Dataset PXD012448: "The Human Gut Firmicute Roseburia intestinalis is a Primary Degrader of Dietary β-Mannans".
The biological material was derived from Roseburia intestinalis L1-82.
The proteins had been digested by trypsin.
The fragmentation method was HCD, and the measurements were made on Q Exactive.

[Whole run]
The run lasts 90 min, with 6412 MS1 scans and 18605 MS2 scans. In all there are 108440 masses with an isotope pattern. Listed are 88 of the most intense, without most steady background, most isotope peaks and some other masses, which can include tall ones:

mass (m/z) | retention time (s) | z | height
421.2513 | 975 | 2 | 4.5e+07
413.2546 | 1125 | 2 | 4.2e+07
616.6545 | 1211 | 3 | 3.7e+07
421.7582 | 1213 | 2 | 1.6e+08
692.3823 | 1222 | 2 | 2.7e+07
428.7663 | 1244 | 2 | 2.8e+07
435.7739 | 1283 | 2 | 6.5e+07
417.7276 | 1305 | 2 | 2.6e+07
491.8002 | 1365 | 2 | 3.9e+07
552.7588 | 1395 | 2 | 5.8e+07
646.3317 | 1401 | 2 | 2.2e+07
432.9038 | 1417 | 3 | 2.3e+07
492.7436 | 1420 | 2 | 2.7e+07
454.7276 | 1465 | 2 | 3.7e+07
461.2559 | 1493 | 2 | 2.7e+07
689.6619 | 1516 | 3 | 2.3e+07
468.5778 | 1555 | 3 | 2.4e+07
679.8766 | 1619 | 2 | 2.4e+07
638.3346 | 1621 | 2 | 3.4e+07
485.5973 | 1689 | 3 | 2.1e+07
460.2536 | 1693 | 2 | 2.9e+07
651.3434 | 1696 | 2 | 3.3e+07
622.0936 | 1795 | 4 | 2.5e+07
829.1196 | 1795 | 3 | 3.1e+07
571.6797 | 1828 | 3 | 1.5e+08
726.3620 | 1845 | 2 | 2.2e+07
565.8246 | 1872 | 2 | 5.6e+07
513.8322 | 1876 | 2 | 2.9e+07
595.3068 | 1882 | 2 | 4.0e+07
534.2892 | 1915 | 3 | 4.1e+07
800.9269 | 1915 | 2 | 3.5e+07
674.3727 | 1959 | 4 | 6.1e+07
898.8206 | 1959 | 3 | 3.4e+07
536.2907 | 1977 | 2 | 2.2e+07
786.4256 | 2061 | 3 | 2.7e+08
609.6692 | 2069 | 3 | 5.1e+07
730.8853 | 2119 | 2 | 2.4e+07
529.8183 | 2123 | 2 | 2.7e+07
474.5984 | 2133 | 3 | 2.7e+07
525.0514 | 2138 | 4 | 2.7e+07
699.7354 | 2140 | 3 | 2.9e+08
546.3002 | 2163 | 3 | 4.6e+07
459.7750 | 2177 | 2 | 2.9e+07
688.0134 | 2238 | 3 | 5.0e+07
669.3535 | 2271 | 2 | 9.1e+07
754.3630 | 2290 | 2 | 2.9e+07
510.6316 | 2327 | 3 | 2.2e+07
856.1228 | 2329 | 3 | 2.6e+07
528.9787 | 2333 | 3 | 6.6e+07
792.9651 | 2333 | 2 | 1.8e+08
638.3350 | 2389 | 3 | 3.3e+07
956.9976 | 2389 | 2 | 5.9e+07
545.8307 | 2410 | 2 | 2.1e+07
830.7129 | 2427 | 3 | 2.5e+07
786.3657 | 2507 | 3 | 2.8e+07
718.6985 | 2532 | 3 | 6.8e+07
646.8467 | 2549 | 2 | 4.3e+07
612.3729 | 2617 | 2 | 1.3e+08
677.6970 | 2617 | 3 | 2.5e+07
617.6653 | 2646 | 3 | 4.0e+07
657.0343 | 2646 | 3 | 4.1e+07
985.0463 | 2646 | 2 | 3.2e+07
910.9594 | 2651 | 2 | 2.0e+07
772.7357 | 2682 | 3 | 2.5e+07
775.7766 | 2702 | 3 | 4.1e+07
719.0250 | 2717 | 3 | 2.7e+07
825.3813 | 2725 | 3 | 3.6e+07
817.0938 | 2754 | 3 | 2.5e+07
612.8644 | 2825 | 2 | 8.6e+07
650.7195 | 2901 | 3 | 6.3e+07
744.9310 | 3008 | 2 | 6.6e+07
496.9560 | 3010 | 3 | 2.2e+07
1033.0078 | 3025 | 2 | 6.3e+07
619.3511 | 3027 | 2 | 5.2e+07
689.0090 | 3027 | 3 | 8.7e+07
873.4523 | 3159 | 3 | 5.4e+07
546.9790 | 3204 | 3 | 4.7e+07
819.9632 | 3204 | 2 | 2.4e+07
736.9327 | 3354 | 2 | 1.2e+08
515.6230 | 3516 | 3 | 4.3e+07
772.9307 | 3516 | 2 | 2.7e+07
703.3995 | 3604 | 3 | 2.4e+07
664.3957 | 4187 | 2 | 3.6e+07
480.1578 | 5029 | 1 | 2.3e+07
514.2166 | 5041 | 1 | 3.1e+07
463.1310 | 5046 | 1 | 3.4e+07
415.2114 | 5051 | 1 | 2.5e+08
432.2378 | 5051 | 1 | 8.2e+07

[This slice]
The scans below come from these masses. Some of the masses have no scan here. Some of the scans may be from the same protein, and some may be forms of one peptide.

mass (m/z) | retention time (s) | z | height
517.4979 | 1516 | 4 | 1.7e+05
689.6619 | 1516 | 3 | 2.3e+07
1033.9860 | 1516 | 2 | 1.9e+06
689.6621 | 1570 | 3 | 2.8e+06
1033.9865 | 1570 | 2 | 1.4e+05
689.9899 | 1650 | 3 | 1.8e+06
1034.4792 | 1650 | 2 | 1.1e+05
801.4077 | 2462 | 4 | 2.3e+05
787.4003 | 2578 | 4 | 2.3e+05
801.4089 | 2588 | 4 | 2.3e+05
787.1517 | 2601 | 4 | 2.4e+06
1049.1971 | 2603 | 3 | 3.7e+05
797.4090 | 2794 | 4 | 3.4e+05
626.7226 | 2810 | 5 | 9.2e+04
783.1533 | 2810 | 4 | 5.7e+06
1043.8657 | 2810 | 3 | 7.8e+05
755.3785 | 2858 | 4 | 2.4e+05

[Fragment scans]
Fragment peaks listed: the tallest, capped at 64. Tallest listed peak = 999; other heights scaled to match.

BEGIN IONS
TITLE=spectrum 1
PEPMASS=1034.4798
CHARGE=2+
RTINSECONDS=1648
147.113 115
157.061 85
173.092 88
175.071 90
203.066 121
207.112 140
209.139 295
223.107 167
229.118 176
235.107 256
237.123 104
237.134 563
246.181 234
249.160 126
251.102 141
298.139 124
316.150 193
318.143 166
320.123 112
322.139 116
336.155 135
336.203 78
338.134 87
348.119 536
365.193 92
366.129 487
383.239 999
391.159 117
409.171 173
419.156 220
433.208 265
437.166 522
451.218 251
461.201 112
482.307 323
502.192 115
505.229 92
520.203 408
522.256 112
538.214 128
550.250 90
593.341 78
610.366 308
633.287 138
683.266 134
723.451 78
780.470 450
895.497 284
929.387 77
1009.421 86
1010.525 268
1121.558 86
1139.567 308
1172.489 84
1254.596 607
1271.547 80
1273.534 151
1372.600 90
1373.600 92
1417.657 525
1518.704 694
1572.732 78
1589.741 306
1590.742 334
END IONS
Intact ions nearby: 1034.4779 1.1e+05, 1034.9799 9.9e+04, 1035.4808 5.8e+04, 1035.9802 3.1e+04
Annotated peaks:
147.11: y_1+
246.18: y_2+
383.24: y_3+
482.31: y_4+
610.37: y_5+
723.45: y_6+
780.47: y_7+
895.50: y_8+
1010.53: y_9+
1139.57: y_10+
1254.60: y_11+
1417.66: y_12+
1518.70: y_13+
1589.74: y_14+
229.12: b_2+
316.15: b_3+
550.25: b_5+
929.39: b_8+
593.34: y_5-NH3+
1121.56: y_10-H2O+
298.14: b_3-H2O+
461.20: b_4-H2O+
633.29: b_6-H2O+
522.26: a_5+
173.09: int AT
175.07: int N[+0.9840]S-CO
203.07: int N[+0.9840]S
207.11: int YA-CO
209.14: int VH-CO
223.11: int SY-CO
235.11: int YA
237.13: int VH
251.10: int SY
318.14: int YAT-H2O
322.14: int SYA
336.16: int YAT
336.20: int VHV
348.12: int N[+0.9840]SY-H2O
365.19: int QVH
366.13: int N[+0.9840]SY
437.17: int N[+0.9840]SYA
1590.74: y_14+ isotope
Top candidate: IN[+0.9840]SYATYDEDDGIQVHVK (0.98)

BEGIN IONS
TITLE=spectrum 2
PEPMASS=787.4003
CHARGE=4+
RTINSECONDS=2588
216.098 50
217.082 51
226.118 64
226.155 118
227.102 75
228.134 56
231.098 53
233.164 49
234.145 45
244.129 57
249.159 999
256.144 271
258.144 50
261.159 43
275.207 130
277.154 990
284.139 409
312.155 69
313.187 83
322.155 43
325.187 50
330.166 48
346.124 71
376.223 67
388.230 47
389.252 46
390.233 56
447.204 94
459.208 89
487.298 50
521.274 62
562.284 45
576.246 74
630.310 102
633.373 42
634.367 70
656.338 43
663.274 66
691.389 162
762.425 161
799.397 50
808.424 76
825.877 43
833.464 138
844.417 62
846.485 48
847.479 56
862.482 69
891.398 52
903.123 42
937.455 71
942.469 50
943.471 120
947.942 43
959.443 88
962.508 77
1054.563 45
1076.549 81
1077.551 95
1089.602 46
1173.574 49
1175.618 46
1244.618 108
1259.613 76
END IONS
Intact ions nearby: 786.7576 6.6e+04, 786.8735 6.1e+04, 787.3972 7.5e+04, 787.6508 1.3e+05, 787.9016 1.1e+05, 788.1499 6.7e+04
Annotated peaks:
275.21: y_2+
390.23: y_3+
521.27: y_4+
634.37: y_5+
847.48: y_7+
942.47: y_17++
1244.62: y_22++
277.15: b_2+
376.22: b_3+
249.16: a_2+
258.14: int GTV
313.19: int SPK
447.20: int PWY
576.25: int PWYE
663.27: int PWYES
Top candidate: LYVPWYESPKPEFTGM[+15.9949]TGTVNVLMN[+0.9840]KK (0.65) / LYVPWYESPKPEFTGM[+15.9949]TGTVNVLMNKK with an M+1 precursor (0.10) / LYVPWYESPKPEFTGM[+15.9949]TGTVN[+0.9840]VLMNKK (0.10)

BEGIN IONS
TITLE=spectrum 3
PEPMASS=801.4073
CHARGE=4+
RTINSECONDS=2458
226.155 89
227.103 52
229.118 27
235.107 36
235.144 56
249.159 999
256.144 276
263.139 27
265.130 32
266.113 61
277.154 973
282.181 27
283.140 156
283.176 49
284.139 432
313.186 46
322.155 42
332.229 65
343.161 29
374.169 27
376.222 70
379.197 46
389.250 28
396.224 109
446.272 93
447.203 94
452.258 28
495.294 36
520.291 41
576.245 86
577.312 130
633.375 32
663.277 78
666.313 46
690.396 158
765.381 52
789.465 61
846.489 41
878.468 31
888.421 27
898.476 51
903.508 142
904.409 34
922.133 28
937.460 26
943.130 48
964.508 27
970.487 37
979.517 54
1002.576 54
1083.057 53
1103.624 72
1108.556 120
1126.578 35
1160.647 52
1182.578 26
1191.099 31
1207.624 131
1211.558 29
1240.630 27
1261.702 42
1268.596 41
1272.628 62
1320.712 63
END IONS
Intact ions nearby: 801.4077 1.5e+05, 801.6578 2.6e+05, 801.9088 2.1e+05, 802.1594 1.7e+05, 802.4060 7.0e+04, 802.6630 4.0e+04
Annotated peaks:
332.23: y_2+
446.27: y_3+
577.31: y_4+
690.40: y_5+
789.47: y_6+
903.51: y_7+
452.26: y_7++
1002.58: y_8+
1103.62: y_9+
1160.65: y_10+
1261.70: y_11+
970.49: y_17++
1083.06: y_19++
1126.58: y_20++
1191.10: y_21++
1272.63: y_22++
943.13: y_24+++
277.15: b_2+
376.22: b_3+
1182.58: y_21-NH3++
1240.63: y_22-CH4SO++
249.16: a_2+
226.16: int PK
227.10: int PE
235.14: int YV-CO
256.14: int PW-CO
263.14: int YV
284.14: int PW
313.19: int SPK
374.17: int PEF
447.20: int PWY
576.25: int PWYE
663.28: int PWYES
Top candidate: LYVPWYESPKPEFTGM[+15.9949]TGTVNVLMNK[+57.0215]K (0.65) / LYVPWYESPKPEFTGM[+15.9949]TGTVNVLMNKK[+57.0215] (0.05)

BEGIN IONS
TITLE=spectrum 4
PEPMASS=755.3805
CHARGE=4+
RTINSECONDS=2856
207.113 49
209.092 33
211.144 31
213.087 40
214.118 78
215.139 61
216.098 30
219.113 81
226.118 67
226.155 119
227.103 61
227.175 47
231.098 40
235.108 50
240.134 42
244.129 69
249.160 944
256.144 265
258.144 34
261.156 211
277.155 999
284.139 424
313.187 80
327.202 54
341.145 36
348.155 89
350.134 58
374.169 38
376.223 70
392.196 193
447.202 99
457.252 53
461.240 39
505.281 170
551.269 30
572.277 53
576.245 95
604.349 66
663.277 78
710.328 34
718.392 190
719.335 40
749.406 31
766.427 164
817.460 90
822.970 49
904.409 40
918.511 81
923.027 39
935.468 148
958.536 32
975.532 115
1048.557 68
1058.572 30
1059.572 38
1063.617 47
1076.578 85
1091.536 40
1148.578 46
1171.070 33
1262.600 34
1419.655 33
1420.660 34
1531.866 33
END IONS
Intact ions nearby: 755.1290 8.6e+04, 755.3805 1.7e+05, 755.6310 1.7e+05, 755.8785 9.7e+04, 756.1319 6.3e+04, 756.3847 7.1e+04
Annotated peaks:
261.16: y_2+
392.20: y_3+
505.28: y_4+
604.35: y_5+
718.39: y_6+
817.46: y_7+
918.51: y_8+
975.53: y_9+
1076.58: y_10+
277.16: b_2+
376.22: b_3+
244.13: y_2-NH3+
1058.57: y_10-H2O+
1171.07: y_21-H2O++
249.16: a_2+
209.09: int PE-H2O
214.12: int VN
226.16: int PK
227.10: int PE
240.13: int GTV-H2O
256.14: int PW-CO
258.14: int GTV
284.14: int PW
313.19: int SPK
327.20: int NVL
374.17: int PEF
447.20: int PWY
576.25: int PWYE
663.28: int PWYES
1059.57: y_10-H2O+ isotope
Top candidate: LYVPWYESPKPEFTGM[+15.9949]TGTVNVLMNK with an M+1 precursor (0.85)

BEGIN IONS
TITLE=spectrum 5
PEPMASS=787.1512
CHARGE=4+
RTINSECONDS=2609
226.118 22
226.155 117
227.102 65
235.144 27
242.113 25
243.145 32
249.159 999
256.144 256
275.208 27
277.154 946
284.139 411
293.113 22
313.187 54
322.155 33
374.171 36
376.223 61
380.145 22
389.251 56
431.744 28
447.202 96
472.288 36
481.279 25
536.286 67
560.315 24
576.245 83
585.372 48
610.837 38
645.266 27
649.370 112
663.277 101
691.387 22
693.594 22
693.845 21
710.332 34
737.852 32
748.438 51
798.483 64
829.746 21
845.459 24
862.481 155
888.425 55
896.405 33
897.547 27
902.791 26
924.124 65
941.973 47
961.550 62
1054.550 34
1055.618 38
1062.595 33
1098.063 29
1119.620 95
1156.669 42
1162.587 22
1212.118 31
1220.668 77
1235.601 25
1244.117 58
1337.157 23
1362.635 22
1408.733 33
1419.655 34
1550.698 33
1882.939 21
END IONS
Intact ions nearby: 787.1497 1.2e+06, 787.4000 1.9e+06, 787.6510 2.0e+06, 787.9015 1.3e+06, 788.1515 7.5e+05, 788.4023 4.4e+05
Annotated peaks:
275.21: y_2+
389.25: y_3+
536.29: y_4+
649.37: y_5+
748.44: y_6+
862.48: y_7+
431.74: y_7++
961.55: y_8+
481.28: y_8++
1062.60: y_9+
1119.62: y_10+
560.32: y_10++
1220.67: y_11+
610.84: y_11++
1408.73: y_13+
1882.94: y_17+
941.97: y_17++
1054.55: y_19++
1098.06: y_20++
1162.59: y_21++
1244.12: y_22++
829.75: y_22+++
1337.16: y_23++
924.12: y_24+++
277.15: b_2+
376.22: b_3+
472.29: y_4-CH4SO+
585.37: y_5-CH4SO+
798.48: y_7-CH4SO+
845.46: y_7-NH3+
897.55: y_8-CH4SO+
1055.62: y_10-CH4SO+
1156.67: y_11-CH4SO+
1212.12: y_22-CH4SO++
1235.60: y_22-NH3++
249.16: a_2+
226.16: int PK
227.10: int PE
243.15: int NK
256.14: int PW-CO
284.14: int PW
293.11: int YE
313.19: int SPK
374.17: int PEF
380.15: int YES
447.20: int PWY
576.25: int PWYE
663.28: int PWYES
Top candidate: LYVPWYESPKPEFTGMTGTVNVLM[+15.9949]NKK (0.99)

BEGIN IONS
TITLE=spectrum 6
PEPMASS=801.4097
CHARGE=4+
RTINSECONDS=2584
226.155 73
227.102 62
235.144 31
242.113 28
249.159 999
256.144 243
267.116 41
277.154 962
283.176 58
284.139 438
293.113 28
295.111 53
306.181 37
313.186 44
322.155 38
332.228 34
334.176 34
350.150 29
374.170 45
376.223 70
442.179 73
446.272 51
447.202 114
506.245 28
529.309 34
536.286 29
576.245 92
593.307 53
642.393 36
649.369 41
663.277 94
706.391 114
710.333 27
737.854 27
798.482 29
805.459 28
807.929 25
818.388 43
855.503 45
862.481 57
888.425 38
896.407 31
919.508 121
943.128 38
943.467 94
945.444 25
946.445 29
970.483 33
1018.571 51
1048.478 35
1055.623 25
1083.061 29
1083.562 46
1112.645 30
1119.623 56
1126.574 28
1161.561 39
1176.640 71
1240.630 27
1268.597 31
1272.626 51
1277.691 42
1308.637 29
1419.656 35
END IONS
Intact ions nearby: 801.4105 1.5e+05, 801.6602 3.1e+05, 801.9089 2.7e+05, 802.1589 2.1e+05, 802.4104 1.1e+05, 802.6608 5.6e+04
Relative to scan 5, the neutral mass is about 57.03 Da heavier. Shared peaks include that scan's b_2+ and b_3+. Moved by the same mass: that scan's y_4+ to 593.31, y_5+ to 706.39, y_6+ to 805.46, y_7+ to 919.51, y_8+ to 1018.57.
Annotated peaks:
332.23: y_2+
446.27: y_3+
593.31: y_4+
706.39: y_5+
805.46: y_6+
919.51: y_7+
1018.57: y_8+
1119.62: y_9+
1176.64: y_10+
1277.69: y_11+
970.48: y_17++
1083.06: y_19++
1126.57: y_20++
1272.63: y_22++
943.13: y_24+++
277.15: b_2+
376.22: b_3+
529.31: y_4-CH4SO+
642.39: y_5-CH4SO+
855.50: y_7-CH4SO+
1055.62: y_9-CH4SO+
1112.65: y_10-CH4SO+
1240.63: y_22-CH4SO++
249.16: a_2+
226.16: int PK
227.10: int PE
256.14: int PW-CO
284.14: int PW
293.11: int YE
313.19: int SPK
322.16: int WY-CO
350.15: int WY
374.17: int PEF
447.20: int PWY
576.25: int PWYE
663.28: int PWYES
943.47: y_24+++ isotope
1083.56: y_19++ isotope
Top candidate: LYVPWYESPKPEFTGMTGTVNVLM[+15.9949]NK[+57.0215]K (0.65) / LYVPWYESPKPEFTGMTGTVNVLM[+15.9949]NKK[+57.0215] (0.05)

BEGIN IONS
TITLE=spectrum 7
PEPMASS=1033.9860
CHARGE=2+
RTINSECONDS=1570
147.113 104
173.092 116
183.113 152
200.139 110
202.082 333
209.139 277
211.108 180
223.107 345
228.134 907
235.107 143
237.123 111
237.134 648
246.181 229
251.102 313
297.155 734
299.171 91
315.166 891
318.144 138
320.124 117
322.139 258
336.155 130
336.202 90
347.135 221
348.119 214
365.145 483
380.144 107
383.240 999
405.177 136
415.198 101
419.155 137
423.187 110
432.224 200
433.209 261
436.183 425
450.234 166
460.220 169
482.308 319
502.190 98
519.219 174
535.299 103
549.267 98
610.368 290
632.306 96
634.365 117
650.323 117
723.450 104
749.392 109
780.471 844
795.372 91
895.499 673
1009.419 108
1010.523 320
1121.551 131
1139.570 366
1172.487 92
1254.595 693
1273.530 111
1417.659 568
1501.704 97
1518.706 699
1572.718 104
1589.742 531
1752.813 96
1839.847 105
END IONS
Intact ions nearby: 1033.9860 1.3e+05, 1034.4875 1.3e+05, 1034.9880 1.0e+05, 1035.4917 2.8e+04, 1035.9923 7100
Compared with scan 1, this peptide measures about 0.99 Da lighter. The peaks in common include that scan's y_7+, y_8+, y_9+, y_10+, y_11+, y_12+, y_13+ and y_14+. Shifted by that mass: that scan's b_2+ to 228.13, b_3+ to 315.17, b_5+ to 549.27.
Annotated peaks:
147.11: y_1+
246.18: y_2+
383.24: y_3+
482.31: y_4+
610.37: y_5+
723.45: y_6+
780.47: y_7+
895.50: y_8+
1010.52: y_9+
1139.57: y_10+
1254.60: y_11+
1417.66: y_12+
1518.71: y_13+
1589.74: y_14+
795.37: y_14++
1752.81: y_15+
1839.85: y_16+
228.13: b_2+
315.17: b_3+
549.27: b_5+
1121.55: y_10-H2O+
1572.72: y_14-NH3+
211.11: b_2-NH3+
297.16: b_3-H2O+
460.22: b_4-H2O+
632.31: b_6-H2O+
200.14: a_2+
173.09: int AT
202.08: int NS
209.14: int VH-CO
223.11: int SY-CO
235.11: int YA
237.13: int VH
251.10: int SY
299.17: int GIQ
318.14: int YAT-H2O
322.14: int SYA
336.16: int YAT
336.20: int VHV
347.14: int NSY-H2O
365.15: int NSY
380.14: int TYD
423.19: int SYAT
436.18: int NSYA
Top candidate: INSYATYDEDDGIQVHVK (0.99)

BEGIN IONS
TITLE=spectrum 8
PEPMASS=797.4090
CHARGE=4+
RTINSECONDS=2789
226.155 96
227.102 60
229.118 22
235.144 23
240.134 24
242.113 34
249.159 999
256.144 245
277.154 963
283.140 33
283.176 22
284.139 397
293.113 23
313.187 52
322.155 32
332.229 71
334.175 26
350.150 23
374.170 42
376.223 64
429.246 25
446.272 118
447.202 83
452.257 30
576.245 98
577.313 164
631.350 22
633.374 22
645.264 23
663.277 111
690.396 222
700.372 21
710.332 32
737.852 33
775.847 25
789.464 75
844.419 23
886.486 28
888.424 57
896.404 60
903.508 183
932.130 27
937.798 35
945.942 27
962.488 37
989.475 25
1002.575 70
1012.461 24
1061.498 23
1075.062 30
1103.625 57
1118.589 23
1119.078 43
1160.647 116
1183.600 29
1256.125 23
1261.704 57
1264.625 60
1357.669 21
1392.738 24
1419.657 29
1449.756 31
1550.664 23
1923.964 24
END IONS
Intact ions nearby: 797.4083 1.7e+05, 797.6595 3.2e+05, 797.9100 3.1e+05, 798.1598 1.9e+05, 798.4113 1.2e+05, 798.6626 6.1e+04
Compared with scan 5, the neutral mass is about 41.03 Da heavier. Shared peaks include scan 5's b_2+ and b_3+. Shifted by that mass, divided by the ion's charge: scan 5's y_4+ to 577.31, y_5+ to 690.40, y_6+ to 789.46, y_7+ to 903.51, y_7++ to 452.26.
Annotated peaks:
332.23: y_2+
446.27: y_3+
577.31: y_4+
690.40: y_5+
789.46: y_6+
903.51: y_7+
452.26: y_7++
1002.58: y_8+
1103.63: y_9+
1160.65: y_10+
1261.70: y_11+
631.35: y_11++
1392.74: y_12+
1449.76: y_13+
1923.96: y_17+
962.49: y_17++
1075.06: y_19++
1264.63: y_22++
1357.67: y_23++
937.80: y_24+++
277.15: b_2+
376.22: b_3+
429.25: y_3-NH3+
886.49: y_7-NH3+
1256.13: y_22-NH3++
249.16: a_2+
226.16: int PK
227.10: int PE
256.14: int PW-CO
284.14: int PW
293.11: int YE
313.19: int SPK
322.16: int WY-CO
350.15: int WY
374.17: int PEF
447.20: int PWY
576.25: int PWYE
663.28: int PWYES
Top candidate: LYVPWYESPKPEFTGMTGTVNVLMNK[+57.0215]K (0.70) / LYVPWYESPKPEFTGMTGTVNVLMNKK[+57.0215] (0.05)

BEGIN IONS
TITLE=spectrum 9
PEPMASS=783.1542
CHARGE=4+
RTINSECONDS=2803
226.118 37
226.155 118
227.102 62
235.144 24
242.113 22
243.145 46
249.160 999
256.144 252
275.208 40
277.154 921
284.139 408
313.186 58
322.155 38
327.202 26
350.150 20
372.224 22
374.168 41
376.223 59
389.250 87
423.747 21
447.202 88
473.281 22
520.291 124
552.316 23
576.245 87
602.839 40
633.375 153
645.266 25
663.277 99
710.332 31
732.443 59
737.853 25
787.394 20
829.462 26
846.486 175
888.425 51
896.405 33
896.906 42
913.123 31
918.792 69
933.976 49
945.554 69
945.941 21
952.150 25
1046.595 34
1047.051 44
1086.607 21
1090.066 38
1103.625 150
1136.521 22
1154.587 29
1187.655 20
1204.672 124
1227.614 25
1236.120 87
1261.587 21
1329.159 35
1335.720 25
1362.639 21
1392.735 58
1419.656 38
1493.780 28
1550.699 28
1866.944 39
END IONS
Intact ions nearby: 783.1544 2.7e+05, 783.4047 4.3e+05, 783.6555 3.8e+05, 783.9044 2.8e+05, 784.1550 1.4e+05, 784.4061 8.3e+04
Compared with scan 5, the neutral mass is about 15.99 Da lighter. Shared peaks include scan 5's b_2+, b_3+, y_2+ and y_3+. Moved by the same mass, divided by the ion's charge: scan 5's y_4+ to 520.29, y_5+ to 633.38, y_6+ to 732.44, y_7+ to 846.49, y_7++ to 423.75.
Annotated peaks:
275.21: y_2+
389.25: y_3+
520.29: y_4+
633.38: y_5+
732.44: y_6+
846.49: y_7+
423.75: y_7++
945.55: y_8+
1046.60: y_9+
1103.63: y_10+
552.32: y_10++
1204.67: y_11+
602.84: y_11++
1335.72: y_12+
1392.74: y_13+
1493.78: y_14+
1866.94: y_17+
933.98: y_17++
1090.07: y_20++
1154.59: y_21++
1236.12: y_22++
1329.16: y_23++
918.79: y_24+++
277.15: b_2+
376.22: b_3+
473.28: b_4+
372.22: y_3-NH3+
829.46: y_7-NH3+
1086.61: y_10-NH3+
1187.66: y_11-NH3+
1227.61: y_22-NH3++
249.16: a_2+
226.16: int PK
227.10: int PE
243.15: int NK
256.14: int PW-CO
284.14: int PW
313.19: int SPK
322.16: int WY-CO
327.20: int NVL
350.15: int WY
374.17: int PEF
447.20: int PWY
576.25: int PWYE
663.28: int PWYES
Top candidate: LYVPWYESPKPEFTGMTGTVNVLMNKK (0.99)

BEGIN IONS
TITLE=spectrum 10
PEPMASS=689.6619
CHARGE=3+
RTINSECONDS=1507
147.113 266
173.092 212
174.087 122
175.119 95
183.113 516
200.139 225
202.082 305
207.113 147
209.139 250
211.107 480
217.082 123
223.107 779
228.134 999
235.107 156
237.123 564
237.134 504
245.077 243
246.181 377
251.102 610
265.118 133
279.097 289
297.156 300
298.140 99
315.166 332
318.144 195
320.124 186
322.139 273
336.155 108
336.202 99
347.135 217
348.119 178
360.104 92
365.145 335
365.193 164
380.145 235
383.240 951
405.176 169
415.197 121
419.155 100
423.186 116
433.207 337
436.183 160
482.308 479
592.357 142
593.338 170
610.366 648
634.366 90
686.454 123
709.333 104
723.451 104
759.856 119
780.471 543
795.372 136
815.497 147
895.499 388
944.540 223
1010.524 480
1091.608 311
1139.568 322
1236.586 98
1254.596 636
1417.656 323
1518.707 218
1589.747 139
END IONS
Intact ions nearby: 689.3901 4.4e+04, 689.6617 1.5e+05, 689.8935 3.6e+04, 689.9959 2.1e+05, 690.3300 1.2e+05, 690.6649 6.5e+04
The same neutral mass as scan 7, at another charge. The peaks in common include that scan's y_8+, y_9+, y_10+, y_11+, y_12+, y_13+, y_14+ and y_14++.
Annotated peaks:
147.11: y_1+
246.18: y_2+
383.24: y_3+
482.31: y_4+
610.37: y_5+
723.45: y_6+
780.47: y_7+
895.50: y_8+
1010.52: y_9+
1139.57: y_10+
1254.60: y_11+
1417.66: y_12+
709.33: y_12++
1518.71: y_13+
759.86: y_13++
1589.75: y_14+
795.37: y_14++
228.13: b_2+
315.17: b_3+
593.34: y_5-NH3+
1236.59: y_11-H2O+
211.11: b_2-NH3+
297.16: b_3-H2O+
298.14: b_3-NH3+
200.14: a_2+
173.09: int AT
174.09: int NS-CO
202.08: int NS
207.11: int YA-CO
209.14: int VH-CO
217.08: int DE-CO
223.11: int SY-CO
235.11: int YA
237.12: int TY-CO
237.13: int VH
245.08: int DE
251.10: int SY
265.12: int TY
279.10: int YD
318.14: int YAT-H2O
322.14: int SYA
336.16: int YAT
336.20: int VHV
347.14: int NSY-H2O
360.10: int DED
365.15: int NSY
365.19: int QVH
380.15: int TYD
423.19: int SYAT
436.18: int NSYA
Top candidate: INSYATYDEDDGIQVHVK (0.99)

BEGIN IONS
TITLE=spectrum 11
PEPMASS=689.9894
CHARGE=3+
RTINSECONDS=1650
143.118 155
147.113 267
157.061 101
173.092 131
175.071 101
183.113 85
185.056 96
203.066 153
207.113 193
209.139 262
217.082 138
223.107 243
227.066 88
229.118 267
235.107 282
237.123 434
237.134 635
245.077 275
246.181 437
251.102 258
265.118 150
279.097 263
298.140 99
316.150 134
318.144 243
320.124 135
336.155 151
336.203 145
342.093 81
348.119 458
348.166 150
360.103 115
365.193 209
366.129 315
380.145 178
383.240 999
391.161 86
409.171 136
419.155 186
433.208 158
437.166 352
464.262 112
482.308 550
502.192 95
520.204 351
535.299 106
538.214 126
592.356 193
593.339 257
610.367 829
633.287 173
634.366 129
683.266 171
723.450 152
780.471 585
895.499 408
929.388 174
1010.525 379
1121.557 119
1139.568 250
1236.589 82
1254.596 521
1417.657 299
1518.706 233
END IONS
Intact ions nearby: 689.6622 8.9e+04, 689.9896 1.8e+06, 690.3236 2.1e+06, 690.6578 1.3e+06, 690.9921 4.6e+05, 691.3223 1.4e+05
Same neutral mass as scan 1, at another charge and at about the same time. The peaks in common include that scan's y_6+, y_7+, y_8+, y_9+, y_10+, y_11+, y_12+ and y_13+.
Annotated peaks:
147.11: y_1+
246.18: y_2+
383.24: y_3+
482.31: y_4+
610.37: y_5+
723.45: y_6+
780.47: y_7+
895.50: y_8+
1010.53: y_9+
1139.57: y_10+
1254.60: y_11+
1417.66: y_12+
1518.71: y_13+
229.12: b_2+
316.15: b_3+
929.39: b_8+
593.34: y_5-NH3+
1121.56: y_10-H2O+
1236.59: y_11-H2O+
298.14: b_3-H2O+
633.29: b_6-H2O+
173.09: int AT
175.07: int N[+0.9840]S-CO
185.06: int N[+0.9840]S-H2O
203.07: int N[+0.9840]S
207.11: int YA-CO
209.14: int VH-CO
217.08: int DE-CO
223.11: int SY-CO
227.07: int DE-H2O
235.11: int YA
237.12: int TY-CO
237.13: int VH
245.08: int DE
251.10: int SY
265.12: int TY
279.10: int YD
318.14: int YAT-H2O
336.16: int YAT
336.20: int VHV
342.09: int DED-H2O
348.12: int N[+0.9840]SY-H2O
360.10: int DED
365.19: int QVH
366.13: int N[+0.9840]SY
380.15: int TYD
437.17: int N[+0.9840]SYA
464.26: int QVHV
Top candidate: IN[+0.9840]SYATYDEDDGIQVHVK (0.98)

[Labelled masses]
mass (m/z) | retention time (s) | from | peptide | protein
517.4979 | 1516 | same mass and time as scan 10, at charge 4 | INSYATYDEDDGIQVHVK | Uncharacterized protein (C7GGY8)
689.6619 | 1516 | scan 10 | INSYATYDEDDGIQVHVK | Uncharacterized protein (C7GGY8)
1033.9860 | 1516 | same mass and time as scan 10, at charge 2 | INSYATYDEDDGIQVHVK | Uncharacterized protein (C7GGY8)
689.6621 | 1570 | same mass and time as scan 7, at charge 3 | INSYATYDEDDGIQVHVK | Uncharacterized protein (C7GGY8)
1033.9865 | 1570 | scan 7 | INSYATYDEDDGIQVHVK | Uncharacterized protein (C7GGY8)
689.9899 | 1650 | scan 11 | IN[+0.9840]SYATYDEDDGIQVHVK | Uncharacterized protein (C7GGY8)
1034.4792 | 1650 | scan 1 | IN[+0.9840]SYATYDEDDGIQVHVK | Uncharacterized protein (C7GGY8)
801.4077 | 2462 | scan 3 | LYVPWYESPKPEFTGM[+15.9949]TGTVNVLMNK[+57.0215]K (uncertain) | Uncharacterized protein (C7GGY8), if the peptide is right
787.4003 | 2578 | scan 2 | LYVPWYESPKPEFTGM[+15.9949]TGTVNVLMN[+0.9840]KK (modification uncertain) | Uncharacterized protein (C7GGY8)
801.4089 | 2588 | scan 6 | LYVPWYESPKPEFTGMTGTVNVLM[+15.9949]NK[+57.0215]K (uncertain) | Uncharacterized protein (C7GGY8), if the peptide is right
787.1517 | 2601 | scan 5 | LYVPWYESPKPEFTGMTGTVNVLM[+15.9949]NKK | Uncharacterized protein (C7GGY8)
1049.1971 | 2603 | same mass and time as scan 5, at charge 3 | LYVPWYESPKPEFTGMTGTVNVLM[+15.9949]NKK | Uncharacterized protein (C7GGY8)
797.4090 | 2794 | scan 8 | LYVPWYESPKPEFTGMTGTVNVLMNK[+57.0215]K (uncertain) | Uncharacterized protein (C7GGY8), if the peptide is right
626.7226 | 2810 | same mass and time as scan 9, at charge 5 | LYVPWYESPKPEFTGMTGTVNVLMNKK | Uncharacterized protein (C7GGY8)
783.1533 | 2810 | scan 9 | LYVPWYESPKPEFTGMTGTVNVLMNKK | Uncharacterized protein (C7GGY8)
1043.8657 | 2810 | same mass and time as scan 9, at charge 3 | LYVPWYESPKPEFTGMTGTVNVLMNKK | Uncharacterized protein (C7GGY8)
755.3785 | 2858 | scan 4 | LYVPWYESPKPEFTGM[+15.9949]TGTVNVLMNK with an M+1 precursor | Uncharacterized protein (C7GGY8)

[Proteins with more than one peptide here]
- Scans 1, 2, 4, 5, 7, 9, 10 and 11: 3 peptides of Uncharacterized protein (RIL182_01434, C7GGY8). These scans cover residues 70-114 of its 175 residues. Scans 3, 6 and 8 may belong here too.